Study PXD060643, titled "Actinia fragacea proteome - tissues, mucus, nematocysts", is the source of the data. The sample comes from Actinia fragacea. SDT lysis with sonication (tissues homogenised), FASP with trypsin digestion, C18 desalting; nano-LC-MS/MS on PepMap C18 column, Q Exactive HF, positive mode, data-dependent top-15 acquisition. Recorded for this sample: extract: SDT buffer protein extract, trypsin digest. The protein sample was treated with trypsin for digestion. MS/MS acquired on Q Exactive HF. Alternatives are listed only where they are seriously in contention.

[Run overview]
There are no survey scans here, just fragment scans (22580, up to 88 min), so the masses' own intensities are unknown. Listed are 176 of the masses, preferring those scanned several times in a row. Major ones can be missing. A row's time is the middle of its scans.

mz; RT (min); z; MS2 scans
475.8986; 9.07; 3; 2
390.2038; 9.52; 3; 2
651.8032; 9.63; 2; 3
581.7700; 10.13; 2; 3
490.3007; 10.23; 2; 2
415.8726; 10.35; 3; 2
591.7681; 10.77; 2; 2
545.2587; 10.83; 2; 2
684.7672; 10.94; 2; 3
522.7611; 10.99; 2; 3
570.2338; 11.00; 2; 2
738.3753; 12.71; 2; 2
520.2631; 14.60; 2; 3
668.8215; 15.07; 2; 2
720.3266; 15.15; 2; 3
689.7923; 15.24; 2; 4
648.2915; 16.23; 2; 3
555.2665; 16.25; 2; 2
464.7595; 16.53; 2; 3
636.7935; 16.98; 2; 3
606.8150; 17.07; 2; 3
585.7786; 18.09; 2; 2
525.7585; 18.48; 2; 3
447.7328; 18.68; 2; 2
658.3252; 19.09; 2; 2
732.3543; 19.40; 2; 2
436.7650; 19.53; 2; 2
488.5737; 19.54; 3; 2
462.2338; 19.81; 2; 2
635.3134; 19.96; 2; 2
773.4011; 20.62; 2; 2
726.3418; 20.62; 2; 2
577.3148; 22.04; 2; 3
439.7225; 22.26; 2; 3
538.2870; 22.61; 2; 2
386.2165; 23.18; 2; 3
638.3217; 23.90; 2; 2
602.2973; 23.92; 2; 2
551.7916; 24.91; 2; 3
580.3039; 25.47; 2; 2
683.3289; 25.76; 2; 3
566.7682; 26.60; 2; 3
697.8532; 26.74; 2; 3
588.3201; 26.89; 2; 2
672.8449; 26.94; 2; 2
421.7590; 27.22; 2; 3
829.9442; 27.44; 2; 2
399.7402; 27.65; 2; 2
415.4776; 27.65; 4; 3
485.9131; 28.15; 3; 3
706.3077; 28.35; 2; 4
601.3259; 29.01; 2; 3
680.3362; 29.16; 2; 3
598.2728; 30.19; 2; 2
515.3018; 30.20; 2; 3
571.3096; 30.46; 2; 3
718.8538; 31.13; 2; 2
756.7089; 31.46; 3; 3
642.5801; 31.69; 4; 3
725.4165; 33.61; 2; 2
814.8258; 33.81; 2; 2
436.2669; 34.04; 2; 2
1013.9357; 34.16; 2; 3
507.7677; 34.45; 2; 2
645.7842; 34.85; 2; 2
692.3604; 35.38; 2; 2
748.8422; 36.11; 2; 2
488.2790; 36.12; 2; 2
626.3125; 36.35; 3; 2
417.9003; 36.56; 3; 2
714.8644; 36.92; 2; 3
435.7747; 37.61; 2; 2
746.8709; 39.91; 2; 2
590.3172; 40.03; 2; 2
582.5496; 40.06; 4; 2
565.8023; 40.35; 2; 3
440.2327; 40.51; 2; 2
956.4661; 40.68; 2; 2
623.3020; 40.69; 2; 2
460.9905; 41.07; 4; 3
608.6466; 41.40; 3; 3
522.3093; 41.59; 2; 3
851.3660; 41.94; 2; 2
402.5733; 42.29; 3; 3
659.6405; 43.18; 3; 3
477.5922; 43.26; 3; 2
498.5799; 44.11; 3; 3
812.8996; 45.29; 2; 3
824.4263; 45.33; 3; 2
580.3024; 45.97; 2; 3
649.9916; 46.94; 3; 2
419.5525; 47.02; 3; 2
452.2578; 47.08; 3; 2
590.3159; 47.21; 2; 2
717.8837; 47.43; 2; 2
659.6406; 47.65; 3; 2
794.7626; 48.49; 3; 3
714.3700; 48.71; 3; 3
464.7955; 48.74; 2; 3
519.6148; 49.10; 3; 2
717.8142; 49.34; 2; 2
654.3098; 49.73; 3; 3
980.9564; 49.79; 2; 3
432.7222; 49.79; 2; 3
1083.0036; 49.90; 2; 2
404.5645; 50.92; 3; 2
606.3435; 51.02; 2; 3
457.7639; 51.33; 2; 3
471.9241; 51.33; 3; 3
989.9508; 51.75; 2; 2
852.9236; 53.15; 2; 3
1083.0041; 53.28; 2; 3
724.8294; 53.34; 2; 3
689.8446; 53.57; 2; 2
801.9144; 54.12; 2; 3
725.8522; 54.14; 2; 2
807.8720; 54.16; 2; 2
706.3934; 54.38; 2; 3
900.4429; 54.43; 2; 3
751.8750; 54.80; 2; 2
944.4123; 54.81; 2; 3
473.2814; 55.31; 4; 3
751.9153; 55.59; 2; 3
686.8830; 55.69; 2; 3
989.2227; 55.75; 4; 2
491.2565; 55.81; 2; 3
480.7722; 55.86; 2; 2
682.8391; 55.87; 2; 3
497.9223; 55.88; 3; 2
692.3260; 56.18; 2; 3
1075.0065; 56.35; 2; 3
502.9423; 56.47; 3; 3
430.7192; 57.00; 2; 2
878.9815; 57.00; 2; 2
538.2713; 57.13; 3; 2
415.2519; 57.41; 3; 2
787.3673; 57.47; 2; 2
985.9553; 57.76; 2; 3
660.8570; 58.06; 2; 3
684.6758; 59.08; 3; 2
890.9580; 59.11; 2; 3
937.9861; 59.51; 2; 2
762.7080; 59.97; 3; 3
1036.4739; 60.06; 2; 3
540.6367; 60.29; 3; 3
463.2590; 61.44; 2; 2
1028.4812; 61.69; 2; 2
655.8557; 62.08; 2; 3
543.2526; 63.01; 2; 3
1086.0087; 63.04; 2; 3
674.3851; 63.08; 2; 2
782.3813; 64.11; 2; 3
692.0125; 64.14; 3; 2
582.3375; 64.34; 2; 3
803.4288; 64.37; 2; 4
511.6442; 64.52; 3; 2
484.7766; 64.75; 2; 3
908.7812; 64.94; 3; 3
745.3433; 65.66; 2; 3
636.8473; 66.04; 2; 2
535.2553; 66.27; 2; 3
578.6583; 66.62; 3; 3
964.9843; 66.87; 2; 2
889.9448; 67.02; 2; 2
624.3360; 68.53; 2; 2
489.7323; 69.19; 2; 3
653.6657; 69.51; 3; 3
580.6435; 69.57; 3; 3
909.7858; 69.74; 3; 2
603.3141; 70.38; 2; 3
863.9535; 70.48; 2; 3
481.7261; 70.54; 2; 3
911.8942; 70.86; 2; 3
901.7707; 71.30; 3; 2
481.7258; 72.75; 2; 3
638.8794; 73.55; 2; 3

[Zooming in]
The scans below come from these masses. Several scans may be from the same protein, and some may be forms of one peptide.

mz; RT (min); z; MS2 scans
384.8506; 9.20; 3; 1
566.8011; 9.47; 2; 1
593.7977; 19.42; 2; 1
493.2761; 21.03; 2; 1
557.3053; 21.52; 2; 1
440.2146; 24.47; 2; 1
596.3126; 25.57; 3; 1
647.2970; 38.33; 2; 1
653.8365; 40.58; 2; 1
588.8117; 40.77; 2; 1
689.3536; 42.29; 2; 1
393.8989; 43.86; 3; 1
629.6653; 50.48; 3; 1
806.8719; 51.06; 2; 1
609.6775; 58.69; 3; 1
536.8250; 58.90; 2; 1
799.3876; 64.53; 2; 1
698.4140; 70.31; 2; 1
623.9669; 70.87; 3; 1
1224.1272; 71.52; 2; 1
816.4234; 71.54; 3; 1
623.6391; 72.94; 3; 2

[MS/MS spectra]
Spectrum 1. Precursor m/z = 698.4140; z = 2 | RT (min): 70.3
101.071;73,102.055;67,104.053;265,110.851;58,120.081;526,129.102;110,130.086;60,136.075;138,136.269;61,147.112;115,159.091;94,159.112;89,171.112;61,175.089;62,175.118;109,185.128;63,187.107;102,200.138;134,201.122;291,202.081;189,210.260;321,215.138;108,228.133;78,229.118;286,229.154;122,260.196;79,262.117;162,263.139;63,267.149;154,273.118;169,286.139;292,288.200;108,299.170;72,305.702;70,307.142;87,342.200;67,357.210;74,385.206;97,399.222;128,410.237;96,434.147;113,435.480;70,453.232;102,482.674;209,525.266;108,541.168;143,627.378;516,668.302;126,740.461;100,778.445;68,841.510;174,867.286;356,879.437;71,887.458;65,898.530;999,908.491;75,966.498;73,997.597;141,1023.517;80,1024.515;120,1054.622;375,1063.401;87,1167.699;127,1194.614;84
Ranking:
1. IDLGVGTIPLEIR (0.99)
Peak assignments:
101.071;73 (?),102.055;67 (immonium E),104.053;265 (?),110.851;58 (?),120.081;526 (?),129.102;110 (?),130.086;60 (?),136.075;138 (?),136.269;61 (?),147.112;115 (?),159.091;94 (?),159.112;89 (?),171.112;61 (?),175.089;62 (?),175.118;109 (y1),185.128;63 (?),187.107;102 (?),200.138;134 (?),201.122;291 (a2),202.081;189 (?),210.260;321 (?),215.138;108 (?),228.133;78 (?),229.118;286 (b2),229.154;122 (?),260.196;79 (?),262.117;162 (?),263.139;63 (?),267.149;154 (?),273.118;169 (?),286.139;292 (internal DLG),288.200;108 (y2),299.170;72 (?),305.702;70 (?),307.142;87 (?),342.200;67 (b3),357.210;74 (?),385.206;97 (internal DLGV),399.222;128 (b4),410.237;96 (?),434.147;113 (?),435.480;70 (?),453.232;102 (?),482.674;209 (?),525.266;108 (?),541.168;143 (?),627.378;516 (y5),668.302;126 (?),740.461;100 (y6),778.445;68 (?),841.510;174 (y7),867.286;356 (?),879.437;71 (?),887.458;65 (?),898.530;999 (y8),908.491;75 (?),966.498;73 (?),997.597;141 (y9),1023.517;80 (?),1024.515;120 (?),1054.622;375 (y10),1063.401;87 (?),1167.699;127 (y11),1194.614;84 (?)

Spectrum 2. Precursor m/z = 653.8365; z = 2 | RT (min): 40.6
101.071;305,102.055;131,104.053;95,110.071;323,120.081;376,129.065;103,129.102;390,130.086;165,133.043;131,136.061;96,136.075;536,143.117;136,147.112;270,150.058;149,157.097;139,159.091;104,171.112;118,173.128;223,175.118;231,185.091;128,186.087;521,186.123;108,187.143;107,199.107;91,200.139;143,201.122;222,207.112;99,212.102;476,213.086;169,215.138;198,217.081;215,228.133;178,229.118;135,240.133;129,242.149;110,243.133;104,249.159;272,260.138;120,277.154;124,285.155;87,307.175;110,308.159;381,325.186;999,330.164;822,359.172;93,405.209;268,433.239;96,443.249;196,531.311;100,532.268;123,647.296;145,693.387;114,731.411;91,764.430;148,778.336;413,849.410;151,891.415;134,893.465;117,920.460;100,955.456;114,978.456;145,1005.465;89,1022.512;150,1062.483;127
Ranking:
1. ANVEEAFINTAK (0.99)
Peak assignments:
101.071;305 (?),102.055;131 (immonium E),104.053;95 (?),110.071;323 (?),120.081;376 (immonium F),129.065;103 (?),129.102;390 (y1-18),130.086;165 (y1-17),133.043;131 (?),136.061;96 (?),136.075;536 (?),143.117;136 (?),147.112;270 (y1),150.058;149 (?),157.097;139 (?),159.091;104 (?),171.112;118 (?),173.128;223 (?),175.118;231 (?),185.091;128 (?),186.087;521 (b2),186.123;108 (?),187.143;107 (?),199.107;91 (?),200.139;143 (y2-18),201.122;222 (y2-17),207.112;99 (?),212.102;476 (?),213.086;169 (?),215.138;198 (?),217.081;215 (?),228.133;178 (?),229.118;135 (?),240.133;129 (?),242.149;110 (?),243.133;104 (?),249.159;272 (?),260.138;120 (?),277.154;124 (?),285.155;87 (b3),307.175;110 (?),308.159;381 (?),325.186;999 (?),330.164;822 (?),359.172;93 (?),405.209;268 (?),433.239;96 (y4),443.249;196 (?),531.311;100 (?),532.268;123 (?),647.296;145 (?),693.387;114 (y6),731.411;91 (?),764.430;148 (y7),778.336;413 (?),849.410;151 (?),891.415;134 (?),893.465;117 (y8),920.460;100 (?),955.456;114 (?),978.456;145 (?),1005.465;89 (?),1022.512;150 (y9),1062.483;127 (?)

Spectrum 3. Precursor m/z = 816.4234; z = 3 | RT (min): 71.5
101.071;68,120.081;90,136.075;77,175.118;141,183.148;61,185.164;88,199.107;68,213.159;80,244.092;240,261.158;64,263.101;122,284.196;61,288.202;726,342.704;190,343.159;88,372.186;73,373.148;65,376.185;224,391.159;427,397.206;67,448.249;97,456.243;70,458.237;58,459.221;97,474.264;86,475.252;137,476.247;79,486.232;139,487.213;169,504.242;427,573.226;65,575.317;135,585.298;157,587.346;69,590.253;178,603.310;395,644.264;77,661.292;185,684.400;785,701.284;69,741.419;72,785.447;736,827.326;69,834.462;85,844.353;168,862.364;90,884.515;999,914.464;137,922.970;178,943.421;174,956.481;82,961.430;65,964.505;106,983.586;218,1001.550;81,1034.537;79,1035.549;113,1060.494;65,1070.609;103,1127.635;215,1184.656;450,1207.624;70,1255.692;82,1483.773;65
Ranking:
1. QDFLVPTYGGNAGGSVVTPIADIR (0.99)
Peak assignments:
101.071;68 (a1),120.081;90 (immonium F),136.075;77 (immonium Y),175.118;141 (y1),183.148;61 (?),185.164;88 (internal LV-28),199.107;68 (internal PT),213.159;80 (internal LV),244.092;240 (b2),261.158;64 (internal FL),263.101;122 (internal DF),284.196;61 (?),288.202;726 (y2),342.704;190 (y6(2+)),343.159;88 (?),372.186;73 (?),373.148;65 (b3-18),376.185;224 (internal DFL),391.159;427 (b3),397.206;67 (internal PIAD),448.249;97 (?),456.243;70 (?),458.237;58 (?),459.221;97 (?),474.264;86 (y4),475.252;137 (internal DFLV),476.247;79 (a4),486.232;139 (b4-18),487.213;169 (b4-17),504.242;427 (b4),573.226;65 (?),575.317;135 (a5),585.298;157 (b5-18),587.346;69 (y5),590.253;178 (internal PTYGGN),603.310;395 (b5),644.264;77 (?),661.292;185 (?),684.400;785 (y6),701.284;69 (?),741.419;72 (?),785.447;736 (y7),827.326;69 (?),834.462;85 (?),844.353;168 (?),862.364;90 (?),884.515;999 (y8),914.464;137 (y19-17(2+)),922.970;178 (y19(2+)),943.421;174 (?),956.481;82 (?),961.430;65 (?),964.505;106 (?),983.586;218 (y9),1001.550;81 (?),1034.537;79 (?),1035.549;113 (?),1060.494;65 (b10-18),1070.609;103 (y10),1127.635;215 (y11),1184.656;450 (y12),1207.624;70 (?),1255.692;82 (y13),1483.773;65 (y16)

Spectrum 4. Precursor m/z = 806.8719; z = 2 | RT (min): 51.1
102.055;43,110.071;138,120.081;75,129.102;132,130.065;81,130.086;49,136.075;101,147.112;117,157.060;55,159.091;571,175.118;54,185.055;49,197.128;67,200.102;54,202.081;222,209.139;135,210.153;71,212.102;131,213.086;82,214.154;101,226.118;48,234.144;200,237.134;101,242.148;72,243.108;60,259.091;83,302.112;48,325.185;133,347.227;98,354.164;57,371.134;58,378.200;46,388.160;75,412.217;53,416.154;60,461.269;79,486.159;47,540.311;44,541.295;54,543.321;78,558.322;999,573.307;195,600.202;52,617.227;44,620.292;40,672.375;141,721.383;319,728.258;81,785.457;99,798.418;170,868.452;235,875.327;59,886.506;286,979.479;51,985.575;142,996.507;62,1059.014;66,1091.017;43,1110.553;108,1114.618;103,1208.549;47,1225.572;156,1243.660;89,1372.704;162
Ranking:
1. SNWDNQFYPNLSK (0.99)
Peak assignments:
102.055;43 (?),110.071;138 (?),120.081;75 (immonium F),129.102;132 (y1-18),130.065;81 (?),130.086;49 (y1-17),136.075;101 (immonium Y),147.112;117 (y1),157.060;55 (?),159.091;571 (immonium W),175.118;54 (?),185.055;49 (b2-17),197.128;67 (?),200.102;54 (?),202.081;222 (b2),209.139;135 (?),210.153;71 (?),212.102;131 (internal PN),213.086;82 (?),214.154;101 (?),226.118;48 (?),234.144;200 (y2),237.134;101 (?),242.148;72 (?),243.108;60 (internal NQ),259.091;83 (?),302.112;48 (internal WD),325.185;133 (internal PNL),347.227;98 (y3),354.164;57 (?),371.134;58 (b3-17),378.200;46 (?),388.160;75 (b3),412.217;53 (internal PNLS),416.154;60 (internal NWD),461.269;79 (y4),486.159;47 (b4-17),540.311;44 (y5-18),541.295;54 (y5-17),543.321;78 (?),558.322;999 (y5),573.307;195 (?),600.202;52 (b5-17),617.227;44 (b5),620.292;40 (?),672.375;141 (?),721.383;319 (y6),728.258;81 (b6-17),785.457;99 (?),798.418;170 (?),868.452;235 (y7),875.327;59 (b7-17),886.506;286 (?),979.479;51 (y8-17),985.575;142 (?),996.507;62 (y8),1059.014;66 (?),1091.017;43 (?),1110.553;108 (y9),1114.618;103 (?),1208.549;47 (y10-17),1225.572;156 (y10),1243.660;89 (?),1372.704;162 (?)

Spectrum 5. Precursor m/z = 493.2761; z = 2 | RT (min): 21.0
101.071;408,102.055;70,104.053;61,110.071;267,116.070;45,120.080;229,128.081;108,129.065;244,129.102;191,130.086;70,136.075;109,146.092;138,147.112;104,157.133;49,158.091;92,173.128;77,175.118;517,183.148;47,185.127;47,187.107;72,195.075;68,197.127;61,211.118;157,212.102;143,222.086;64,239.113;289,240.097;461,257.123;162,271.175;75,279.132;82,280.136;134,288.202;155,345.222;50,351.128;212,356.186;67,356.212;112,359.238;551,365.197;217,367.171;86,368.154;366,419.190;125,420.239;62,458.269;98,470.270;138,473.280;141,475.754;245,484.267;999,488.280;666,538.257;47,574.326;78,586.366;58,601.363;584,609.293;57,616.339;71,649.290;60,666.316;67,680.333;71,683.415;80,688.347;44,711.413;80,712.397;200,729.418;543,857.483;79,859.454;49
Ranking:
1. QQQLEALR (0.99)
Peak assignments:
101.071;408 (a1),102.055;70 (immonium E),104.053;61 (?),110.071;267 (?),116.070;45 (?),120.080;229 (?),128.081;108 (?),129.065;244 (?),129.102;191 (?),130.086;70 (?),136.075;109 (?),146.092;138 (?),147.112;104 (?),157.133;49 (internal AL-28),158.091;92 (y1-17),173.128;77 (?),175.118;517 (y1),183.148;47 (?),185.127;47 (internal AL),187.107;72 (?),195.075;68 (?),197.127;61 (?),211.118;157 (?),212.102;143 (?),222.086;64 (?),239.113;289 (b2-18),240.097;461 (b2-17),257.123;162 (b2),271.175;75 (y2-17),279.132;82 (?),280.136;134 (?),288.202;155 (y2),345.222;50 (?),351.128;212 (?),356.186;67 (?),356.212;112 (y6-18(2+)),359.238;551 (y3),365.197;217 (?),367.171;86 (b3-18),368.154;366 (b3-17),419.190;125 (?),420.239;62 (y7-18(2+)),458.269;98 (?),470.270;138 (y4-18),473.280;141 (?),475.754;245 (?),484.267;999 (prec-18(2+)),488.280;666 (y4),538.257;47 (?),574.326;78 (?),586.366;58 (?),601.363;584 (y5),609.293;57 (b5-18),616.339;71 (?),649.290;60 (?),666.316;67 (?),680.333;71 (b6-18),683.415;80 (?),688.347;44 (?),711.413;80 (y6-18),712.397;200 (y6-17),729.418;543 (y6),857.483;79 (y7),859.454;49 (?)

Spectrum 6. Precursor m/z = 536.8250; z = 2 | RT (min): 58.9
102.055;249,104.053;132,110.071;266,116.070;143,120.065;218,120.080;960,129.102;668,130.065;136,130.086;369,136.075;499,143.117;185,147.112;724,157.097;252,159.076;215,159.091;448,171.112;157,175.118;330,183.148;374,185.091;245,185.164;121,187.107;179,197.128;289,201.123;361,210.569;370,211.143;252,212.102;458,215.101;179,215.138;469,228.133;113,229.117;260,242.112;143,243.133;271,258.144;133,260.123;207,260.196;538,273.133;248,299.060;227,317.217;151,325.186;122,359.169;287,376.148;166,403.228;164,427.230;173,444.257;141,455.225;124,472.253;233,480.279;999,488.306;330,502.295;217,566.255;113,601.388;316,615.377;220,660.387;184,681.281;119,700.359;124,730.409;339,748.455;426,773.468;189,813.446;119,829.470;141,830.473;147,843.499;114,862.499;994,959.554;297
Ranking:
1. LPNFIVEIK (0.99)
Peak assignments:
102.055;249 (immonium E),104.053;132 (?),110.071;266 (?),116.070;143 (?),120.065;218 (?),120.080;960 (immonium F),129.102;668 (y1-18),130.065;136 (?),130.086;369 (y1-17),136.075;499 (?),143.117;185 (?),147.112;724 (y1),157.097;252 (?),159.076;215 (?),159.091;448 (?),171.112;157 (?),175.118;330 (?),183.148;374 (a2),185.091;245 (?),185.164;121 (?),187.107;179 (?),197.128;289 (?),201.123;361 (?),210.569;370 (?),211.143;252 (b2),212.102;458 (?),215.101;179 (?),215.138;469 (?),228.133;113 (?),229.117;260 (?),242.112;143 (?),243.133;271 (?),258.144;133 (?),260.123;207 (?),260.196;538 (y2),273.133;248 (?),299.060;227 (?),317.217;151 (?),325.186;122 (b3),359.169;287 (internal PNF),376.148;166 (?),403.228;164 (?),427.230;173 (?),444.257;141 (a4),455.225;124 (b4-17),472.253;233 (b4),480.279;999 (y8(2+)),488.306;330 (y4),502.295;217 (?),566.255;113 (?),601.388;316 (y5),615.377;220 (?),660.387;184 (?),681.281;119 (?),700.359;124 (internal PNFIVE),730.409;339 (?),748.455;426 (y6),773.468;189 (?),813.446;119 (b7),829.470;141 (?),830.473;147 (?),843.499;114 (?),862.499;994 (y7),959.554;297 (y8)

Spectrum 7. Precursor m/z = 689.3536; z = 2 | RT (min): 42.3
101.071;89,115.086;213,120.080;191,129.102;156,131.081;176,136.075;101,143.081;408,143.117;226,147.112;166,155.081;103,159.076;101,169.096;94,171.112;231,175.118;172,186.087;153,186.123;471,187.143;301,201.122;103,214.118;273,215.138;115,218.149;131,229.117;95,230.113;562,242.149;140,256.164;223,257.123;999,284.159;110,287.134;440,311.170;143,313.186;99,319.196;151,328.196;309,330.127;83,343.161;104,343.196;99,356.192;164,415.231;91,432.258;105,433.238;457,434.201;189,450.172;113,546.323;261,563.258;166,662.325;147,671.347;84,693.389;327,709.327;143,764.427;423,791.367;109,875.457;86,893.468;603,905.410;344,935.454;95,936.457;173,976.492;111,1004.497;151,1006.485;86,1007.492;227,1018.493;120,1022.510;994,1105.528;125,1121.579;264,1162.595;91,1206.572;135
Against scan 2, this peptide measures about 71.03 Da heavier. The peaks in common include that scan's y1, y4, y6, y7, y8 and y9. Shifted by that mass: scan 2's b2 to 257.123 (b3 here), b3 to 356.192 (b4 here).
Ranking:
1. AANVEEAFINTAK (0.99)
Peak assignments:
101.071;89 (?),115.086;213 (a2),120.080;191 (immonium F),129.102;156 (y1-18),131.081;176 (?),136.075;101 (?),143.081;408 (b2),143.117;226 (?),147.112;166 (y1),155.081;103 (?),159.076;101 (?),169.096;94 (?),171.112;231 (?),175.118;172 (?),186.087;153 (internal AN),186.123;471 (internal NV-28),187.143;301 (?),201.122;103 (y2-17),214.118;273 (internal NV),215.138;115 (?),218.149;131 (y2),229.117;95 (internal VE),230.113;562 (?),242.149;140 (?),256.164;223 (?),257.123;999 (b3),284.159;110 (?),287.134;440 (internal NTA),311.170;143 (?),313.186;99 (?),319.196;151 (y3),328.196;309 (a4),330.127;83 (internal EEA),343.161;104 (internal NVE),343.196;99 (?),356.192;164 (b4),415.231;91 (y4-18),432.258;105 (?),433.238;457 (y4),434.201;189 (?),450.172;113 (?),546.323;261 (y5),563.258;166 (?),662.325;147 (?),671.347;84 (?),693.389;327 (y6),709.327;143 (?),764.427;423 (y7),791.367;109 (?),875.457;86 (y8-18),893.468;603 (y8),905.410;344 (?),935.454;95 (?),936.457;173 (?),976.492;111 (?),1004.497;151 (y9-18),1006.485;86 (?),1007.492;227 (?),1018.493;120 (?),1022.510;994 (y9),1105.528;125 (?),1121.579;264 (y10),1162.595;91 (?),1206.572;135 (?)

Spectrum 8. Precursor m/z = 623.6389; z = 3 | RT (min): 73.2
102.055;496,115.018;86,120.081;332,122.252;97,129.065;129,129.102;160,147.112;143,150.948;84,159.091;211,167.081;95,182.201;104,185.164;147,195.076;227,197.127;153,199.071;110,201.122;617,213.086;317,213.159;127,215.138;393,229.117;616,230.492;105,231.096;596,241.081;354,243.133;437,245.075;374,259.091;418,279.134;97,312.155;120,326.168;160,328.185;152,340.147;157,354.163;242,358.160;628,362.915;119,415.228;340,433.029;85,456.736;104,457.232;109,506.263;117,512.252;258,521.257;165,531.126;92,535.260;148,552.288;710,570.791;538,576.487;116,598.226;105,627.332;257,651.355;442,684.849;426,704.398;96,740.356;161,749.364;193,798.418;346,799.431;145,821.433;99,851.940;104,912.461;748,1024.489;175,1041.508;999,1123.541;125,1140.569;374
Ranking:
1. EELEDIVENFVHNGPK (0.99)
Peak assignments:
102.055;496 (a1),115.018;86 (?),120.081;332 (immonium F),122.252;97 (?),129.065;129 (?),129.102;160 (y1-18),147.112;143 (y1),150.948;84 (?),159.091;211 (?),167.081;95 (?),182.201;104 (?),185.164;147 (internal IV-28),195.076;227 (?),197.127;153 (?),199.071;110 (?),201.122;617 (internal DI-28),213.086;317 (?),213.159;127 (internal IV),215.138;393 (internal EL-28),229.117;616 (internal DI),230.492;105 (?),231.096;596 (a2),241.081;354 (b2-18),243.133;437 (internal EL),245.075;374 (internal ED),259.091;418 (b2),279.134;97 (?),312.155;120 (?),326.168;160 (?),328.185;152 (internal DIV),340.147;157 (internal LED-18),354.163;242 (b3-18),358.160;628 (internal LED),362.915;119 (?),415.228;340 (y4),433.029;85 (?),456.736;104 (y8(2+)),457.232;109 (?),506.263;117 (?),512.252;258 (y9-18(2+)),521.257;165 (y9(2+)),531.126;92 (?),535.260;148 (y5-17),552.288;710 (y5),570.791;538 (y10(2+)),576.487;116 (?),598.226;105 (?),627.332;257 (y11(2+)),651.355;442 (y6),684.849;426 (y12(2+)),704.398;96 (?),740.356;161 (y13-18(2+)),749.364;193 (y13(2+)),798.418;346 (y7),799.431;145 (?),821.433;99 (?),851.940;104 (?),912.461;748 (y8),1024.489;175 (y9-17),1041.508;999 (y9),1123.541;125 (y10-17),1140.569;374 (y10)

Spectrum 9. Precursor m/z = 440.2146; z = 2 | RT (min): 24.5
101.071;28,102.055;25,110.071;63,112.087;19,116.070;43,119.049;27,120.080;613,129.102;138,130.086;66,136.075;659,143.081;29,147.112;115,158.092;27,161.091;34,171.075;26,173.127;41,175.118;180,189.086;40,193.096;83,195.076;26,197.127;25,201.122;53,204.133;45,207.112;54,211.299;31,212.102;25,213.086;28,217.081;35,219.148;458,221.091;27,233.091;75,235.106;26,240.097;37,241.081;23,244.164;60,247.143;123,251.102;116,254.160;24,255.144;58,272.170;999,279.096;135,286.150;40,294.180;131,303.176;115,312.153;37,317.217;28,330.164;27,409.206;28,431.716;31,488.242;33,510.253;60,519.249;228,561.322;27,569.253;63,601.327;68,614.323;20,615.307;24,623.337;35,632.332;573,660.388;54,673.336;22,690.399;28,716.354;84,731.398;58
Ranking:
1. YDITDPR (0.98)
Peak assignments:
101.071;28 (?),102.055;25 (?),110.071;63 (?),112.087;19 (immonium R-17),116.070;43 (?),119.049;27 (?),120.080;613 (?),129.102;138 (?),130.086;66 (?),136.075;659 (immonium Y),143.081;29 (?),147.112;115 (?),158.092;27 (y1-17),161.091;34 (?),171.075;26 (?),173.127;41 (?),175.118;180 (y1),189.086;40 (?),193.096;83 (?),195.076;26 (?),197.127;25 (?),201.122;53 (?),204.133;45 (?),207.112;54 (?),211.299;31 (?),212.102;25 (?),213.086;28 (?),217.081;35 (?),219.148;458 (?),221.091;27 (?),233.091;75 (?),235.106;26 (?),240.097;37 (?),241.081;23 (?),244.164;60 (?),247.143;123 (?),251.102;116 (a2),254.160;24 (y2-18),255.144;58 (y2-17),272.170;999 (y2),279.096;135 (b2),286.150;40 (?),294.180;131 (?),303.176;115 (?),312.153;37 (internal DIT-18),317.217;28 (?),330.164;27 (internal DIT),409.206;28 (?),431.716;31 (?),488.242;33 (y4),510.253;60 (?),519.249;228 (?),561.322;27 (?),569.253;63 (?),601.327;68 (y5),614.323;20 (?),615.307;24 (?),623.337;35 (?),632.332;573 (?),660.388;54 (?),673.336;22 (?),690.399;28 (?),716.354;84 (y6),731.398;58 (?)

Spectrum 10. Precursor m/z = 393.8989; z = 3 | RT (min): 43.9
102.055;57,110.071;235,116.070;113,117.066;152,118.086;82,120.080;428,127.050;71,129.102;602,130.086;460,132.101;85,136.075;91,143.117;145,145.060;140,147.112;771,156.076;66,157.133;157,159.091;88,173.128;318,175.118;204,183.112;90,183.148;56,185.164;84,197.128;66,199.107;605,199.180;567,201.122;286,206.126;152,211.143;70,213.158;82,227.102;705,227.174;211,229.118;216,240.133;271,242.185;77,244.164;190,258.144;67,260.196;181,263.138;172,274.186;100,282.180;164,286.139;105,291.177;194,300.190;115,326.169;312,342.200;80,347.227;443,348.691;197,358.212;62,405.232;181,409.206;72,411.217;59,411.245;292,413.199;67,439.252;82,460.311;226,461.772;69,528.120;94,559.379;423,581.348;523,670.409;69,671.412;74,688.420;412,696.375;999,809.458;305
Ranking:
1. GSLLLDGIHVR (0.99)
Peak assignments:
102.055;57 (?),110.071;235 (immonium H),116.070;113 (?),117.066;152 (a2),118.086;82 (?),120.080;428 (?),127.050;71 (b2-18),129.102;602 (?),130.086;460 (?),132.101;85 (?),136.075;91 (?),143.117;145 (?),145.060;140 (b2),147.112;771 (?),156.076;66 (?),157.133;157 (?),159.091;88 (?),173.128;318 (?),175.118;204 (y1),183.112;90 (?),183.148;56 (?),185.164;84 (?),197.128;66 (?),199.107;605 (?),199.180;567 (?),201.122;286 (?),206.126;152 (y3(2+)),211.143;70 (?),213.158;82 (?),227.102;705 (?),227.174;211 (?),229.118;216 (?),240.133;271 (b3-18),242.185;77 (?),244.164;190 (?),258.144;67 (b3),260.196;181 (?),263.138;172 (?),274.186;100 (y2),282.180;164 (?),286.139;105 (internal LDG),291.177;194 (y5(2+)),300.190;115 (?),326.169;312 (?),342.200;80 (internal LLD),347.227;443 (?),348.691;197 (y6(2+)),358.212;62 (?),405.232;181 (y7(2+)),409.206;72 (?),411.217;59 (?),411.245;292 (y3),413.199;67 (?),439.252;82 (?),460.311;226 (?),461.772;69 (y8(2+)),528.120;94 (?),559.379;423 (?),581.348;523 (y5),670.409;69 (?),671.412;74 (?),688.420;412 (?),696.375;999 (y6),809.458;305 (y7)

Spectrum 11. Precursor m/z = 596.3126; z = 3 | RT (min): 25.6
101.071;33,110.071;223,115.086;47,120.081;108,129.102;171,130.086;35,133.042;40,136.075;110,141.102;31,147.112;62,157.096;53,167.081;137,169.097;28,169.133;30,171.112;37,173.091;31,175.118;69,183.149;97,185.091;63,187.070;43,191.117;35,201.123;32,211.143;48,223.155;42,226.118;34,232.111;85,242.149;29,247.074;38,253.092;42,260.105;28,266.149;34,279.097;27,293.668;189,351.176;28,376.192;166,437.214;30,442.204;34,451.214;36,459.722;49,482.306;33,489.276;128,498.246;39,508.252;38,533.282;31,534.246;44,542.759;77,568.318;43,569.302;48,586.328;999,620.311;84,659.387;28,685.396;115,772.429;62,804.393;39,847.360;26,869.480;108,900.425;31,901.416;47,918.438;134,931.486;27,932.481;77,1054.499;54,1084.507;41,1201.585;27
Ranking:
1. LGPQHSPSNPSVPLGGSR (0.99)
Peak assignments:
101.071;33 (immonium Q),110.071;223 (immonium H),115.086;47 (?),120.081;108 (?),129.102;171 (?),130.086;35 (?),133.042;40 (?),136.075;110 (?),141.102;31 (?),147.112;62 (?),157.096;53 (internal SP-28),167.081;137 (internal SP-18),169.097;28 (?),169.133;30 (?),171.112;37 (b2),173.091;31 (?),175.118;69 (y1),183.149;97 (internal PL-28),185.091;63 (internal SP),187.070;43 (?),191.117;35 (?),201.123;32 (?),211.143;48 (internal PL),223.155;42 (?),226.118;34 (internal PQ),232.111;85 (?),242.149;29 (?),247.074;38 (?),253.092;42 (?),260.105;28 (?),266.149;34 (?),279.097;27 (?),293.668;189 (y6(2+)),351.176;28 (?),376.192;166 (y4),437.214;30 (?),442.204;34 (?),451.214;36 (b9-17(2+)),459.722;49 (b9(2+)),482.306;33 (?),489.276;128 (y5),498.246;39 (?),508.252;38 (b10(2+)),533.282;31 (b5),534.246;44 (?),542.759;77 (b11-18(2+)),568.318;43 (y6-18),569.302;48 (y6-17),586.328;999 (y6),620.311;84 (b6),659.387;28 (?),685.396;115 (y7),772.429;62 (y8),804.393;39 (b8),847.360;26 (?),869.480;108 (y9),900.425;31 (b9-18),901.416;47 (b9-17),918.438;134 (b9),931.486;27 (?),932.481;77 (?),1054.499;54 (?),1084.507;41 (b11-18),1201.585;27 (b12)

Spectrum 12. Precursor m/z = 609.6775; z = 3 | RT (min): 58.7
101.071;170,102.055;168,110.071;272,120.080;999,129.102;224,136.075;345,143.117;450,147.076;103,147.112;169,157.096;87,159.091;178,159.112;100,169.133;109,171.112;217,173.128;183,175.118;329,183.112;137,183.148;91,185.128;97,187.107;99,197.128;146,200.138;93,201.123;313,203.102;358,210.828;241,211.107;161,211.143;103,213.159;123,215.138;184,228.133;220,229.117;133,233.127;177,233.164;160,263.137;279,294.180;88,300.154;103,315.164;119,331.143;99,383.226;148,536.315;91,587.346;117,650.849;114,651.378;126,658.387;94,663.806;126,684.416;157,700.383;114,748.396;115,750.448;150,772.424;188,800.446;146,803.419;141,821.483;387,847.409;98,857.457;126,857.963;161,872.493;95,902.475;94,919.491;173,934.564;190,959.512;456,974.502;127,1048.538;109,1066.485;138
Ranking:
1. INSLVNDHLAVYSLIR (0.99)
Peak assignments:
101.071;170 (?),102.055;168 (?),110.071;272 (immonium H),120.080;999 (?),129.102;224 (?),136.075;345 (immonium Y),143.117;450 (?),147.076;103 (?),147.112;169 (?),157.096;87 (?),159.091;178 (?),159.112;100 (?),169.133;109 (?),171.112;217 (?),173.128;183 (?),175.118;329 (y1),183.112;137 (?),183.148;91 (?),185.128;97 (?),187.107;99 (?),197.128;146 (?),200.138;93 (a2),201.123;313 (?),203.102;358 (?),210.828;241 (?),211.107;161 (b2-17),211.143;103 (?),213.159;123 (?),215.138;184 (?),228.133;220 (b2),229.117;133 (?),233.127;177 (?),233.164;160 (?),263.137;279 (?),294.180;88 (?),300.154;103 (?),315.164;119 (b3),331.143;99 (?),383.226;148 (?),536.315;91 (y9(2+)),587.346;117 (?),650.849;114 (y11(2+)),651.378;126 (y5),658.387;94 (?),663.806;126 (?),684.416;157 (?),700.383;114 (y12(2+)),748.396;115 (?),750.448;150 (y6),772.424;188 (?),800.446;146 (y14(2+)),803.419;141 (?),821.483;387 (y7),847.409;98 (?),857.457;126 (y15(2+)),857.963;161 (y15(2+) 13C),872.493;95 (?),902.475;94 (?),919.491;173 (?),934.564;190 (y8),959.512;456 (?),974.502;127 (?),1048.538;109 (?),1066.485;138 (?)

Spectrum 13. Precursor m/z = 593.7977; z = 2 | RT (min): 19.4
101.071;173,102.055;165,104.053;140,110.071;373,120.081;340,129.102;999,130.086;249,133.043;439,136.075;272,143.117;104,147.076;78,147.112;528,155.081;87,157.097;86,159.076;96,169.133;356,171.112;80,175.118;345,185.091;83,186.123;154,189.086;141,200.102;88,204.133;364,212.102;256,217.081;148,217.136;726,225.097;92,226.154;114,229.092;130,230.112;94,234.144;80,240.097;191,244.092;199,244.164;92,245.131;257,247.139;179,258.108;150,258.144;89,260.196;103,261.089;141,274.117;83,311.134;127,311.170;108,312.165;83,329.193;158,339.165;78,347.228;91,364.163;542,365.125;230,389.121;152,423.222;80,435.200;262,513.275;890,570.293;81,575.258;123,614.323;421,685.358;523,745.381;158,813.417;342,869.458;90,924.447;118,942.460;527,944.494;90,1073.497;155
Ranking:
1. LMEQATPSPGR (0.99)
Peak assignments:
101.071;173 (immonium Q),102.055;165 (immonium E),104.053;140 (immonium M),110.071;373 (?),120.081;340 (?),129.102;999 (?),130.086;249 (?),133.043;439 (?),136.075;272 (?),143.117;104 (?),147.076;78 (?),147.112;528 (?),155.081;87 (?),157.097;86 (?),159.076;96 (?),169.133;356 (?),171.112;80 (?),175.118;345 (y1),185.091;83 (?),186.123;154 (?),189.086;141 (?),200.102;88 (?),204.133;364 (?),212.102;256 (?),217.081;148 (?),217.136;726 (a2),225.097;92 (?),226.154;114 (?),229.092;130 (?),230.112;94 (?),234.144;80 (?),240.097;191 (?),244.092;199 (?),244.164;92 (?),245.131;257 (b2),247.139;179 (?),258.108;150 (?),258.144;89 (?),260.196;103 (?),261.089;141 (?),274.117;83 (?),311.134;127 (?),311.170;108 (?),312.165;83 (y3-17),329.193;158 (y3),339.165;78 (internal PSPG),347.228;91 (?),364.163;542 (?),365.125;230 (?),389.121;152 (?),423.222;80 (?),435.200;262 (?),513.275;890 (y5),570.293;81 (?),575.258;123 (?),614.323;421 (y6),685.358;523 (y7),745.381;158 (?),813.417;342 (y8),869.458;90 (?),924.447;118 (y9-18),942.460;527 (y9),944.494;90 (?),1073.497;155 (y10)

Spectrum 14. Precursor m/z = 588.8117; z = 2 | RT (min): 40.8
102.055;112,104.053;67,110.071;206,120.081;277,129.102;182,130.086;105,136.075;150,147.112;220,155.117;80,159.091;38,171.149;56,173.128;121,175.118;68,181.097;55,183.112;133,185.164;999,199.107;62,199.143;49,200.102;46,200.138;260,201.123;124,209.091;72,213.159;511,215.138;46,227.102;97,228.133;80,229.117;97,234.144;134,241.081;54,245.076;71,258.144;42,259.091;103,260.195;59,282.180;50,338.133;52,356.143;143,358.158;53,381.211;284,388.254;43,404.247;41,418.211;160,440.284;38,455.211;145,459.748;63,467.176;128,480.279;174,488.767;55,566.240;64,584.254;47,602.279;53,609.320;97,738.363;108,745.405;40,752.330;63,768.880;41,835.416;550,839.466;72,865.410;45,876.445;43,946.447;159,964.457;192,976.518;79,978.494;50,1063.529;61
Ranking:
1. IVEPEEVFSK (0.99)
Peak assignments:
102.055;112 (immonium E),104.053;67 (?),110.071;206 (?),120.081;277 (immonium F),129.102;182 (y1-18),130.086;105 (y1-17),136.075;150 (?),147.112;220 (y1),155.117;80 (?),159.091;38 (?),171.149;56 (?),173.128;121 (?),175.118;68 (?),181.097;55 (?),183.112;133 (?),185.164;999 (a2),199.107;62 (internal EP-28),199.143;49 (?),200.102;46 (?),200.138;260 (?),201.123;124 (internal VE-28),209.091;72 (internal EP-18),213.159;511 (b2),215.138;46 (?),227.102;97 (internal EP),228.133;80 (?),229.117;97 (internal VE),234.144;134 (y2),241.081;54 (internal EE-18),245.076;71 (?),258.144;42 (?),259.091;103 (internal EE),260.195;59 (?),282.180;50 (?),338.133;52 (internal EPE-18),356.143;143 (internal EPE),358.158;53 (internal EEV),381.211;284 (y3),388.254;43 (?),404.247;41 (?),418.211;160 (y7(2+)),440.284;38 (?),455.211;145 (internal VEPE),459.748;63 (?),467.176;128 (?),480.279;174 (y4),488.767;55 (?),566.240;64 (?),584.254;47 (?),602.279;53 (internal PEEVF),609.320;97 (y5),738.363;108 (y6),745.405;40 (?),752.330;63 (?),768.880;41 (?),835.416;550 (y7),839.466;72 (?),865.410;45 (?),876.445;43 (?),946.447;159 (y8-18),964.457;192 (y8),976.518;79 (?),978.494;50 (?),1063.529;61 (y9)

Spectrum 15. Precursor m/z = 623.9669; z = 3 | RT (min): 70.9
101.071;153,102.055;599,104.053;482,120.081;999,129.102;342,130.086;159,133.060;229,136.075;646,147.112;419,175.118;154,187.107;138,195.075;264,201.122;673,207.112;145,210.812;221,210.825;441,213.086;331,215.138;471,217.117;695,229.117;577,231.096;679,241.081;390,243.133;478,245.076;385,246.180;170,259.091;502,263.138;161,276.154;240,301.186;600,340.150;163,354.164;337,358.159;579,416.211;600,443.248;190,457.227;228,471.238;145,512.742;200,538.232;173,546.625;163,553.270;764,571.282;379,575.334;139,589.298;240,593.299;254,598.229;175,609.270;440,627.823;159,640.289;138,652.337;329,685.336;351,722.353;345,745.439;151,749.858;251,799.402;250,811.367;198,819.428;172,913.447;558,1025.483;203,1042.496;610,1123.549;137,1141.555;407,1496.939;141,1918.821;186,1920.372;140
Against scan 8, this peptide measures about 0.98 Da heavier. Recurring here: scan 8's b2 and y1. Shifted by that mass: scan 8's y4 to 416.211, y5 to 553.270, y6 to 652.337, y7 to 799.402, y8 to 913.447.
Ranking:
1. EELEDIVENFVHN(deam)GPK (0.99)
Peak assignments:
101.071;153 (?),102.055;599 (a1),104.053;482 (?),120.081;999 (immonium F),129.102;342 (y1-18),130.086;159 (y1-17),133.060;229 (?),136.075;646 (?),147.112;419 (y1),175.118;154 (?),187.107;138 (?),195.075;264 (?),201.122;673 (internal DI-28),207.112;145 (?),210.812;221 (?),210.825;441 (?),213.086;331 (?),215.138;471 (internal EL-28),217.117;695 (?),229.117;577 (internal DI),231.096;679 (a2),241.081;390 (b2-18),243.133;478 (internal EL),245.076;385 (internal ED),246.180;170 (?),259.091;502 (b2),263.138;161 (?),276.154;240 (?),301.186;600 (y3),340.150;163 (internal LED-18),354.164;337 (b3-18),358.159;579 (internal LED),416.211;600 (y4),443.248;190 (?),457.227;228 (y8(2+)),471.238;145 (?),512.742;200 (y9-18(2+)),538.232;173 (?),546.625;163 (?),553.270;764 (y5),571.282;379 (y10(2+)),575.334;139 (?),589.298;240 (?),593.299;254 (?),598.229;175 (b5-18),609.270;440 (?),627.823;159 (y11(2+)),640.289;138 (?),652.337;329 (y6),685.336;351 (y12(2+)),722.353;345 (?),745.439;151 (?),749.858;251 (y13(2+)),799.402;250 (y7),811.367;198 (?),819.428;172 (?),913.447;558 (y8),1025.483;203 (?),1042.496;610 (y9),1123.549;137 (y10-18),1141.555;407 (y10),1496.939;141 (?),1918.821;186 (?),1920.372;140 (?)

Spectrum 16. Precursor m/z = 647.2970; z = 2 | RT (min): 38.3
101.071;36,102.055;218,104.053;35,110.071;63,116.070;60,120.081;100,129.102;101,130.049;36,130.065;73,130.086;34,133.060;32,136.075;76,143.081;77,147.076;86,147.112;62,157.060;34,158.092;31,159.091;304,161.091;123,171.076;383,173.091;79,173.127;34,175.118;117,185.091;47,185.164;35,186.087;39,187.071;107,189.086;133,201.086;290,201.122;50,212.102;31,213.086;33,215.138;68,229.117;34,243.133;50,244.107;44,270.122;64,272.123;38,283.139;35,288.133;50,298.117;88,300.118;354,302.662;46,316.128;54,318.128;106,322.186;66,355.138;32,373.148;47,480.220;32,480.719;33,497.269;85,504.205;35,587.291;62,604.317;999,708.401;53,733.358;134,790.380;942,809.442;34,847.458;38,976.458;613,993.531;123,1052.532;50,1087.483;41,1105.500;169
Ranking:
1. STEWGEPNAFR (0.99)
Peak assignments:
101.071;36 (?),102.055;218 (immonium E),104.053;35 (?),110.071;63 (?),116.070;60 (?),120.081;100 (immonium F),129.102;101 (?),130.049;36 (?),130.065;73 (?),130.086;34 (?),133.060;32 (?),136.075;76 (?),143.081;77 (?),147.076;86 (?),147.112;62 (?),157.060;34 (?),158.092;31 (y1-17),159.091;304 (immonium W),161.091;123 (a2),171.076;383 (b2-18),173.091;79 (?),173.127;34 (?),175.118;117 (y1),185.091;47 (?),185.164;35 (?),186.087;39 (internal NA),187.071;107 (internal GE),189.086;133 (b2),201.086;290 (?),201.122;50 (?),212.102;31 (internal PN),213.086;33 (?),215.138;68 (?),229.117;34 (?),243.133;50 (?),244.107;44 (internal WG),270.122;64 (?),272.123;38 (?),283.139;35 (internal PNA),288.133;50 (internal EW-28),298.117;88 (internal EW-18),300.118;354 (b3-18),302.662;46 (y5(2+)),316.128;54 (internal EW),318.128;106 (b3),322.186;66 (y2),355.138;32 (internal EWG-18),373.148;47 (internal EWG),480.220;32 (y8-17(2+)),480.719;33 (y8-17(2+) 13C),497.269;85 (?),504.205;35 (b4),587.291;62 (y5-17),604.317;999 (y5),708.401;53 (?),733.358;134 (y6),790.380;942 (y7),809.442;34 (?),847.458;38 (?),976.458;613 (y8),993.531;123 (?),1052.532;50 (?),1087.483;41 (y9-18),1105.500;169 (y9)

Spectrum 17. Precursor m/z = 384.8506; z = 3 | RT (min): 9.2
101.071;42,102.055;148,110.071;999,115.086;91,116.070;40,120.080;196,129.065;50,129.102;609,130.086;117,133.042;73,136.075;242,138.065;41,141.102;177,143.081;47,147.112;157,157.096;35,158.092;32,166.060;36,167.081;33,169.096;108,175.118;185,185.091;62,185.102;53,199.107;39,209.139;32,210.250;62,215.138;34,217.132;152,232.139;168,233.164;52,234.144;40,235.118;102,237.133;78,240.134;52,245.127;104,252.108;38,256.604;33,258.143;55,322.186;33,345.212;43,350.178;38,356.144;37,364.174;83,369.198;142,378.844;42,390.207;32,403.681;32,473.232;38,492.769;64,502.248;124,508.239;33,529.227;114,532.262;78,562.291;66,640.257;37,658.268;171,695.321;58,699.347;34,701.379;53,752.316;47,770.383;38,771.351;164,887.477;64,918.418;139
Ranking:
1. HPFIEC(cam)HGR (0.99)
Peak assignments:
101.071;42 (?),102.055;148 (immonium E),110.071;999 (immonium H),115.086;91 (?),116.070;40 (?),120.080;196 (immonium F),129.065;50 (?),129.102;609 (?),130.086;117 (?),133.042;73 (immonium C(cam)),136.075;242 (?),138.065;41 (?),141.102;177 (?),143.081;47 (?),147.112;157 (?),157.096;35 (?),158.092;32 (y1-17),166.060;36 (?),167.081;33 (?),169.096;108 (?),175.118;185 (y1),185.091;62 (?),185.102;53 (y3(2+)),199.107;39 (?),209.139;32 (?),210.250;62 (?),215.138;34 (?),217.132;152 (internal PF-28),232.139;168 (y2),233.164;52 (?),234.144;40 (?),235.118;102 (b2),237.133;78 (?),240.134;52 (?),245.127;104 (internal PF),252.108;38 (?),256.604;33 (y4-17(2+)),258.143;55 (?),322.186;33 (?),345.212;43 (?),350.178;38 (?),356.144;37 (?),364.174;83 (b3-18),369.198;142 (y3),378.844;42 (prec-18(3+)),390.207;32 (?),403.681;32 (?),473.232;38 (?),492.769;64 (?),502.248;124 (?),508.239;33 (y8(2+)),529.227;114 (y4),532.262;78 (?),562.291;66 (?),640.257;37 (y5-18),658.268;171 (y5),695.321;58 (?),699.347;34 (?),701.379;53 (?),752.316;47 (?),770.383;38 (?),771.351;164 (y6),887.477;64 (?),918.418;139 (y7)

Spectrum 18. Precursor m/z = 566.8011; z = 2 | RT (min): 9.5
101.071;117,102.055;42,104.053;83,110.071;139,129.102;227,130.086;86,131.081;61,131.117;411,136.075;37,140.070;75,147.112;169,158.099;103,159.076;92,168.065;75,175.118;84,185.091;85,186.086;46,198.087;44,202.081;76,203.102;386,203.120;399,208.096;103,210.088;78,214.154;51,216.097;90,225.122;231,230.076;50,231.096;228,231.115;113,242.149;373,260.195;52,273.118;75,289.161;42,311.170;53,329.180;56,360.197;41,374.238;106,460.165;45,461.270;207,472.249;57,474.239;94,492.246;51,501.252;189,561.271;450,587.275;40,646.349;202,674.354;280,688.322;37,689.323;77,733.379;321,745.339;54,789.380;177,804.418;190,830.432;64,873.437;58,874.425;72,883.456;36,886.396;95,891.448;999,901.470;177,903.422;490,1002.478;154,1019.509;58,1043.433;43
Ranking:
1. IQSASGQSNLK (0.99)
Peak assignments:
101.071;117 (immonium Q),102.055;42 (?),104.053;83 (?),110.071;139 (?),129.102;227 (y1-18),130.086;86 (y1-17),131.081;61 (?),131.117;411 (?),136.075;37 (?),140.070;75 (?),147.112;169 (y1),158.099;103 (?),159.076;92 (?),168.065;75 (?),175.118;84 (?),185.091;85 (?),186.086;46 (?),198.087;44 (internal ASG-18),202.081;76 (?),203.102;386 (?),203.120;399 (?),208.096;103 (?),210.088;78 (?),214.154;51 (a2),216.097;90 (internal ASG),225.122;231 (b2-17),230.076;50 (?),231.096;228 (?),231.115;113 (?),242.149;373 (b2),260.195;52 (y2),273.118;75 (internal SGQ),289.161;42 (?),311.170;53 (b3-18),329.180;56 (b3),360.197;41 (?),374.238;106 (y3),460.165;45 (?),461.270;207 (y4),472.249;57 (?),474.239;94 (?),492.246;51 (?),501.252;189 (y10-18(2+)),561.271;450 (?),587.275;40 (?),646.349;202 (y6),674.354;280 (?),688.322;37 (?),689.323;77 (?),733.379;321 (y7),745.339;54 (?),789.380;177 (?),804.418;190 (y8),830.432;64 (?),873.437;58 (y9-18),874.425;72 (y9-17),883.456;36 (?),886.396;95 (?),891.448;999 (y9),901.470;177 (?),903.422;490 (?),1002.478;154 (y10-17),1019.509;58 (y10),1043.433;43 (?)

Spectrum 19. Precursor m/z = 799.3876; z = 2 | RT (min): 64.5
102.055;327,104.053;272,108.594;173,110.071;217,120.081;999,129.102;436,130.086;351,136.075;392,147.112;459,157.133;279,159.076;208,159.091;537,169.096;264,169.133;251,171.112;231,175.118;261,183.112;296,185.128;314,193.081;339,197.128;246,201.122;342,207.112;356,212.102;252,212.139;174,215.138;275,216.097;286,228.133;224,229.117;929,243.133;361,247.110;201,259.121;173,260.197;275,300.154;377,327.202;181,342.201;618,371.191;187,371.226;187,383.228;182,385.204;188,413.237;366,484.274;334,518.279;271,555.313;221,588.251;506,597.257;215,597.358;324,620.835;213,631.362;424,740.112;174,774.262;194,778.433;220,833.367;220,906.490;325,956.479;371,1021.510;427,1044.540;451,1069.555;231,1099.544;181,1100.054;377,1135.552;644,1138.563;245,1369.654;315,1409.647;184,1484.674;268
Ranking:
1. IDSFNDQFLEEIK (0.99)
Peak assignments:
102.055;327 (immonium E),104.053;272 (?),108.594;173 (?),110.071;217 (?),120.081;999 (immonium F),129.102;436 (y1-18),130.086;351 (y1-17),136.075;392 (?),147.112;459 (y1),157.133;279 (?),159.076;208 (?),159.091;537 (?),169.096;264 (?),169.133;251 (?),171.112;231 (?),175.118;261 (?),183.112;296 (?),185.128;314 (?),193.081;339 (?),197.128;246 (?),201.122;342 (a2),207.112;356 (?),212.102;252 (?),212.139;174 (?),215.138;275 (?),216.097;286 (?),228.133;224 (?),229.117;929 (b2),243.133;361 (?),247.110;201 (?),259.121;173 (?),260.197;275 (y2),300.154;377 (?),327.202;181 (?),342.201;618 (?),371.191;187 (?),371.226;187 (y3-18),383.228;182 (?),385.204;188 (?),413.237;366 (?),484.274;334 (?),518.279;271 (y4),555.313;221 (?),588.251;506 (?),597.257;215 (?),597.358;324 (?),620.835;213 (?),631.362;424 (y5),740.112;174 (?),774.262;194 (?),778.433;220 (y6),833.367;220 (?),906.490;325 (y7),956.479;371 (?),1021.510;427 (y8),1044.540;451 (?),1069.555;231 (?),1099.544;181 (?),1100.054;377 (?),1135.552;644 (y9),1138.563;245 (?),1369.654;315 (y11),1409.647;184 (?),1484.674;268 (y12)

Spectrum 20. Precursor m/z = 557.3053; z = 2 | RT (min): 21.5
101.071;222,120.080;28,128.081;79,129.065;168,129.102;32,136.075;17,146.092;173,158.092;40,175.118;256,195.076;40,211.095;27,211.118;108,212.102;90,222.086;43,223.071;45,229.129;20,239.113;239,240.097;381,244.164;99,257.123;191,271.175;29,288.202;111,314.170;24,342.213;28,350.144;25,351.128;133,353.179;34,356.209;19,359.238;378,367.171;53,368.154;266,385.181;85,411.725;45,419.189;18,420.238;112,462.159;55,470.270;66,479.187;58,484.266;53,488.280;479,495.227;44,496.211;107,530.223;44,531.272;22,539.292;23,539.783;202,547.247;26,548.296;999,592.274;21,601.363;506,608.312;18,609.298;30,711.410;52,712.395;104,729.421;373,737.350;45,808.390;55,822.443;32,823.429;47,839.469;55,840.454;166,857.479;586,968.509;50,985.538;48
Compared with scan 5, the neutral mass is about 128.06 Da heavier. Recurring here: scan 5's b2, y1, y2, y3, y4, y5, y6 and y7.
Ranking:
1. QQQQLEALR (0.99)
Peak assignments:
101.071;222 (a1),120.080;28 (?),128.081;79 (?),129.065;168 (?),129.102;32 (?),136.075;17 (?),146.092;173 (?),158.092;40 (y1-17),175.118;256 (y1),195.076;40 (?),211.095;27 (?),211.118;108 (?),212.102;90 (?),222.086;43 (?),223.071;45 (?),229.129;20 (a2),239.113;239 (b2-18),240.097;381 (b2-17),244.164;99 (?),257.123;191 (b2),271.175;29 (y2-17),288.202;111 (y2),314.170;24 (internal LEA),342.213;28 (y3-17),350.144;25 (?),351.128;133 (?),353.179;34 (?),356.209;19 (y6-18(2+)),359.238;378 (y3),367.171;53 (b3-18),368.154;266 (b3-17),385.181;85 (b3),411.725;45 (?),419.189;18 (?),420.238;112 (y7-18(2+)),462.159;55 (?),470.270;66 (y4-18),479.187;58 (?),484.266;53 (y8-18(2+)),488.280;479 (y4),495.227;44 (b4-18),496.211;107 (b4-17),530.223;44 (?),531.272;22 (?),539.292;23 (?),539.783;202 (?),547.247;26 (?),548.296;999 (prec-18(2+)),592.274;21 (?),601.363;506 (y5),608.312;18 (b5-18),609.298;30 (b5-17),711.410;52 (y6-18),712.395;104 (y6-17),729.421;373 (y6),737.350;45 (b6-18),808.390;55 (b7-18),822.443;32 (?),823.429;47 (?),839.469;55 (y7-18),840.454;166 (y7-17),857.479;586 (y7),968.509;50 (y8-17),985.538;48 (y8)

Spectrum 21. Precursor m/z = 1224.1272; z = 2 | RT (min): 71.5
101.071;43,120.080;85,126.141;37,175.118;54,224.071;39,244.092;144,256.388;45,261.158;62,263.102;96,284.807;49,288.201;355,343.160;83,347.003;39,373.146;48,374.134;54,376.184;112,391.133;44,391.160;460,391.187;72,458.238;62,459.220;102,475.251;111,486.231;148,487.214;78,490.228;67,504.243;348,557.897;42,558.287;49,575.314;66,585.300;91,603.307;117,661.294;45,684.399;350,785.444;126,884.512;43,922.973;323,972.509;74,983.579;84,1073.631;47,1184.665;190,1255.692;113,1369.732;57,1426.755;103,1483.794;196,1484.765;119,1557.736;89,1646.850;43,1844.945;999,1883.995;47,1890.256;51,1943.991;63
Same neutral mass as scan 3, at another charge and at about the same time. Shared peaks include that scan's y6, y7, y8, y9, y12, y13, y16 and y19(2+).
Ranking:
1. QDFLVPTYGGNAGGSVVTPIADIR (0.99)
Peak assignments:
101.071;43 (a1),120.080;85 (immonium F),126.141;37 (?),175.118;54 (y1),224.071;39 (?),244.092;144 (b2),256.388;45 (?),261.158;62 (internal FL),263.102;96 (internal DF),284.807;49 (?),288.201;355 (y2),343.160;83 (?),347.003;39 (?),373.146;48 (b3-18),374.134;54 (b3-17),376.184;112 (internal DFL),391.133;44 (?),391.160;460 (b3),391.187;72 (?),458.238;62 (?),459.220;102 (?),475.251;111 (internal DFLV),486.231;148 (b4-18),487.214;78 (b4-17),490.228;67 (?),504.243;348 (b4),557.897;42 (?),558.287;49 (?),575.314;66 (a5),585.300;91 (b5-18),603.307;117 (b5),661.294;45 (?),684.399;350 (y6),785.444;126 (y7),884.512;43 (y8),922.973;323 (y19(2+)),972.509;74 (y20(2+)),983.579;84 (y9),1073.631;47 (?),1184.665;190 (y12),1255.692;113 (y13),1369.732;57 (y14),1426.755;103 (y15),1483.794;196 (y16),1484.765;119 (?),1557.736;89 (?),1646.850;43 (y17),1844.945;999 (y19),1883.995;47 (?),1890.256;51 (?),1943.991;63 (y20)

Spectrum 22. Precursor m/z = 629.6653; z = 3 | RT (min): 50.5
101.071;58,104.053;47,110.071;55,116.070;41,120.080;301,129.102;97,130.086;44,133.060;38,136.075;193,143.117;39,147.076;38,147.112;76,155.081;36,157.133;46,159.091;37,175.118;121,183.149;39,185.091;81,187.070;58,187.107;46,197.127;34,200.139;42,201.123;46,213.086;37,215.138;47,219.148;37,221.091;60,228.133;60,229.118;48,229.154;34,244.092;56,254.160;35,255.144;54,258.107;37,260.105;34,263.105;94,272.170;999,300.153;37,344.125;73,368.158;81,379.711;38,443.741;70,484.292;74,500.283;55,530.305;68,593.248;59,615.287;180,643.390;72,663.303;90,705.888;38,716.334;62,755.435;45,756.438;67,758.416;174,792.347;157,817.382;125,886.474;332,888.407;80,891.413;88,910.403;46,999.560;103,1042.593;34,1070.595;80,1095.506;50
Ranking:
1. RPLYLDQLATTPMDPR (0.99)
Peak assignments:
101.071;58 (immonium Q),104.053;47 (immonium M),110.071;55 (?),116.070;41 (?),120.080;301 (?),129.102;97 (?),130.086;44 (?),133.060;38 (?),136.075;193 (immonium Y),143.117;39 (?),147.076;38 (?),147.112;76 (?),155.081;36 (?),157.133;46 (?),159.091;37 (?),175.118;121 (y1),183.149;39 (?),185.091;81 (internal DP-28),187.070;58 (?),187.107;46 (?),197.127;34 (?),200.139;42 (?),201.123;46 (internal LD-28),213.086;37 (internal DP),215.138;47 (?),219.148;37 (?),221.091;60 (?),228.133;60 (?),229.118;48 (internal LD),229.154;34 (?),244.092;56 (internal DQ),254.160;35 (b2),255.144;54 (y2-17),258.107;37 (?),260.105;34 (?),263.105;94 (?),272.170;999 (y2),300.153;37 (internal TTP),344.125;73 (internal PMD),368.158;81 (?),379.711;38 (b6(2+)),443.741;70 (b7(2+)),484.292;74 (?),500.283;55 (b8(2+)),530.305;68 (b4),593.248;59 (?),615.287;180 (y5),643.390;72 (b5),663.303;90 (?),705.888;38 (?),716.334;62 (y6),755.435;45 (?),756.438;67 (?),758.416;174 (b6),792.347;157 (?),817.382;125 (y7),886.474;332 (b7),888.407;80 (?),891.413;88 (?),910.403;46 (?),999.560;103 (b8),1042.593;34 (a9),1070.595;80 (b9),1095.506;50 (?)

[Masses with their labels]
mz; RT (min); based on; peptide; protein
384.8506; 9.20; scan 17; HPFIEC(cam)HGR; Collagen alpha-2(IV) chain-like (A0A6P8IPT2)
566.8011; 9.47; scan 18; IQSASGQSNLK; Retinal dehydrogenase 1-like (A0A6P8J5M4)
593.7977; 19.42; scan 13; LMEQATPSPGR; SH3 domain-containing kinase-binding protein 1-like (A0A6P8IQS6)
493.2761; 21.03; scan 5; QQQLEALR; ATP synthase F1 subunit epsilon (A0A6P8I3I4)
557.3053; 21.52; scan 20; QQQQLEALR; ATP synthase F1 subunit epsilon (A0A6P8I3I4)
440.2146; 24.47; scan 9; YDITDPR; Methanethiol oxidase (A0A6P8IIG1)
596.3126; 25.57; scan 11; LGPQHSPSNPSVPLGGSR; Ras-related protein Rab-2 (A0A6P8ID22)
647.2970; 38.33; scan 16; STEWGEPNAFR; Methanethiol oxidase (A0A6P8IIG1)
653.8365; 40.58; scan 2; ANVEEAFINTAK; Ras-related protein Rab-2 (A0A6P8ID22)
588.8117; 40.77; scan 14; IVEPEEVFSK; Methanethiol oxidase (A0A6P8IIG1)
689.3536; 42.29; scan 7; AANVEEAFINTAK; Ras-related protein Rab-2 (A0A6P8ID22)
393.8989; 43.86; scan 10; GSLLLDGIHVR; 2-oxoglutarate dehydrogenase, mitochondrial (A0A6P8ILR2)
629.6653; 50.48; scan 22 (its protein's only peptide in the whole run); RPLYLDQLATTPMDPR; cysteine desulfurase (A0A6P8IVF4) (rests on one peptide)
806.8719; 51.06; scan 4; SNWDNQFYPNLSK; Methanethiol oxidase (A0A6P8IIG1)
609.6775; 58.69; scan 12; INSLVNDHLAVYSLIR; 2-oxoglutarate dehydrogenase, mitochondrial (A0A6P8ILR2)
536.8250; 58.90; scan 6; LPNFIVEIK; Splicing factor 3B subunit 3 (A0A6P8I9Q4)
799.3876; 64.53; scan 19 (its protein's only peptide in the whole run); IDSFNDQFLEEIK; Synaptonemal complex protein 2-like (A0A6P8I727) (rests on one peptide)
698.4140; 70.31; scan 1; IDLGVGTIPLEIR; Methanethiol oxidase (A0A6P8IIG1)
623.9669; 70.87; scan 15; EELEDIVENFVHN(deam)GPK; Alpha-adducin-like (A0A6P8HWJ8)
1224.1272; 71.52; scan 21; QDFLVPTYGGNAGGSVVTPIADIR; Alpha-adducin-like (A0A6P8HWJ8)
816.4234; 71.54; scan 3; QDFLVPTYGGNAGGSVVTPIADIR; Alpha-adducin-like (A0A6P8HWJ8)
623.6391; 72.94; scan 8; EELEDIVENFVHNGPK; Alpha-adducin-like (A0A6P8HWJ8)

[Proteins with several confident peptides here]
- Scans 1, 4, 9, 14 and 16: 5 peptides of Methanethiol oxidase (LOC116301526, A0A6P8IIG1, Actinia tenebrosa). These scans cover residues 129-138, 209-219, 250-262, 343-349 and 415-427 of its 480 residues.
- Scans 2, 7 and 11: 3 peptides of Ras-related protein Rab-2 (LOC116298756, A0A6P8ID22, Actinia tenebrosa). These scans cover residues 153-165 and 187-204 of its 212 residues.
- Scans 3, 8, 15 and 21: 2 peptides of Alpha-adducin-like (LOC116296815, A0A6P8HWJ8, Actinia tenebrosa). These scans cover residues 57-72 and 81-104 of its 629 residues.
- Scans 5 and 20: 2 peptides of ATP synthase F1 subunit epsilon (LOC116298165, A0A6P8I3I4, Actinia tenebrosa). These scans cover residues 73-81 of its 129 residues.
- Scans 10 and 12: 2 peptides of 2-oxoglutarate dehydrogenase, mitochondrial (LOC116302567, A0A6P8ILR2, Actinia tenebrosa). These scans cover residues 112-127 and 649-659 of its 1001 residues.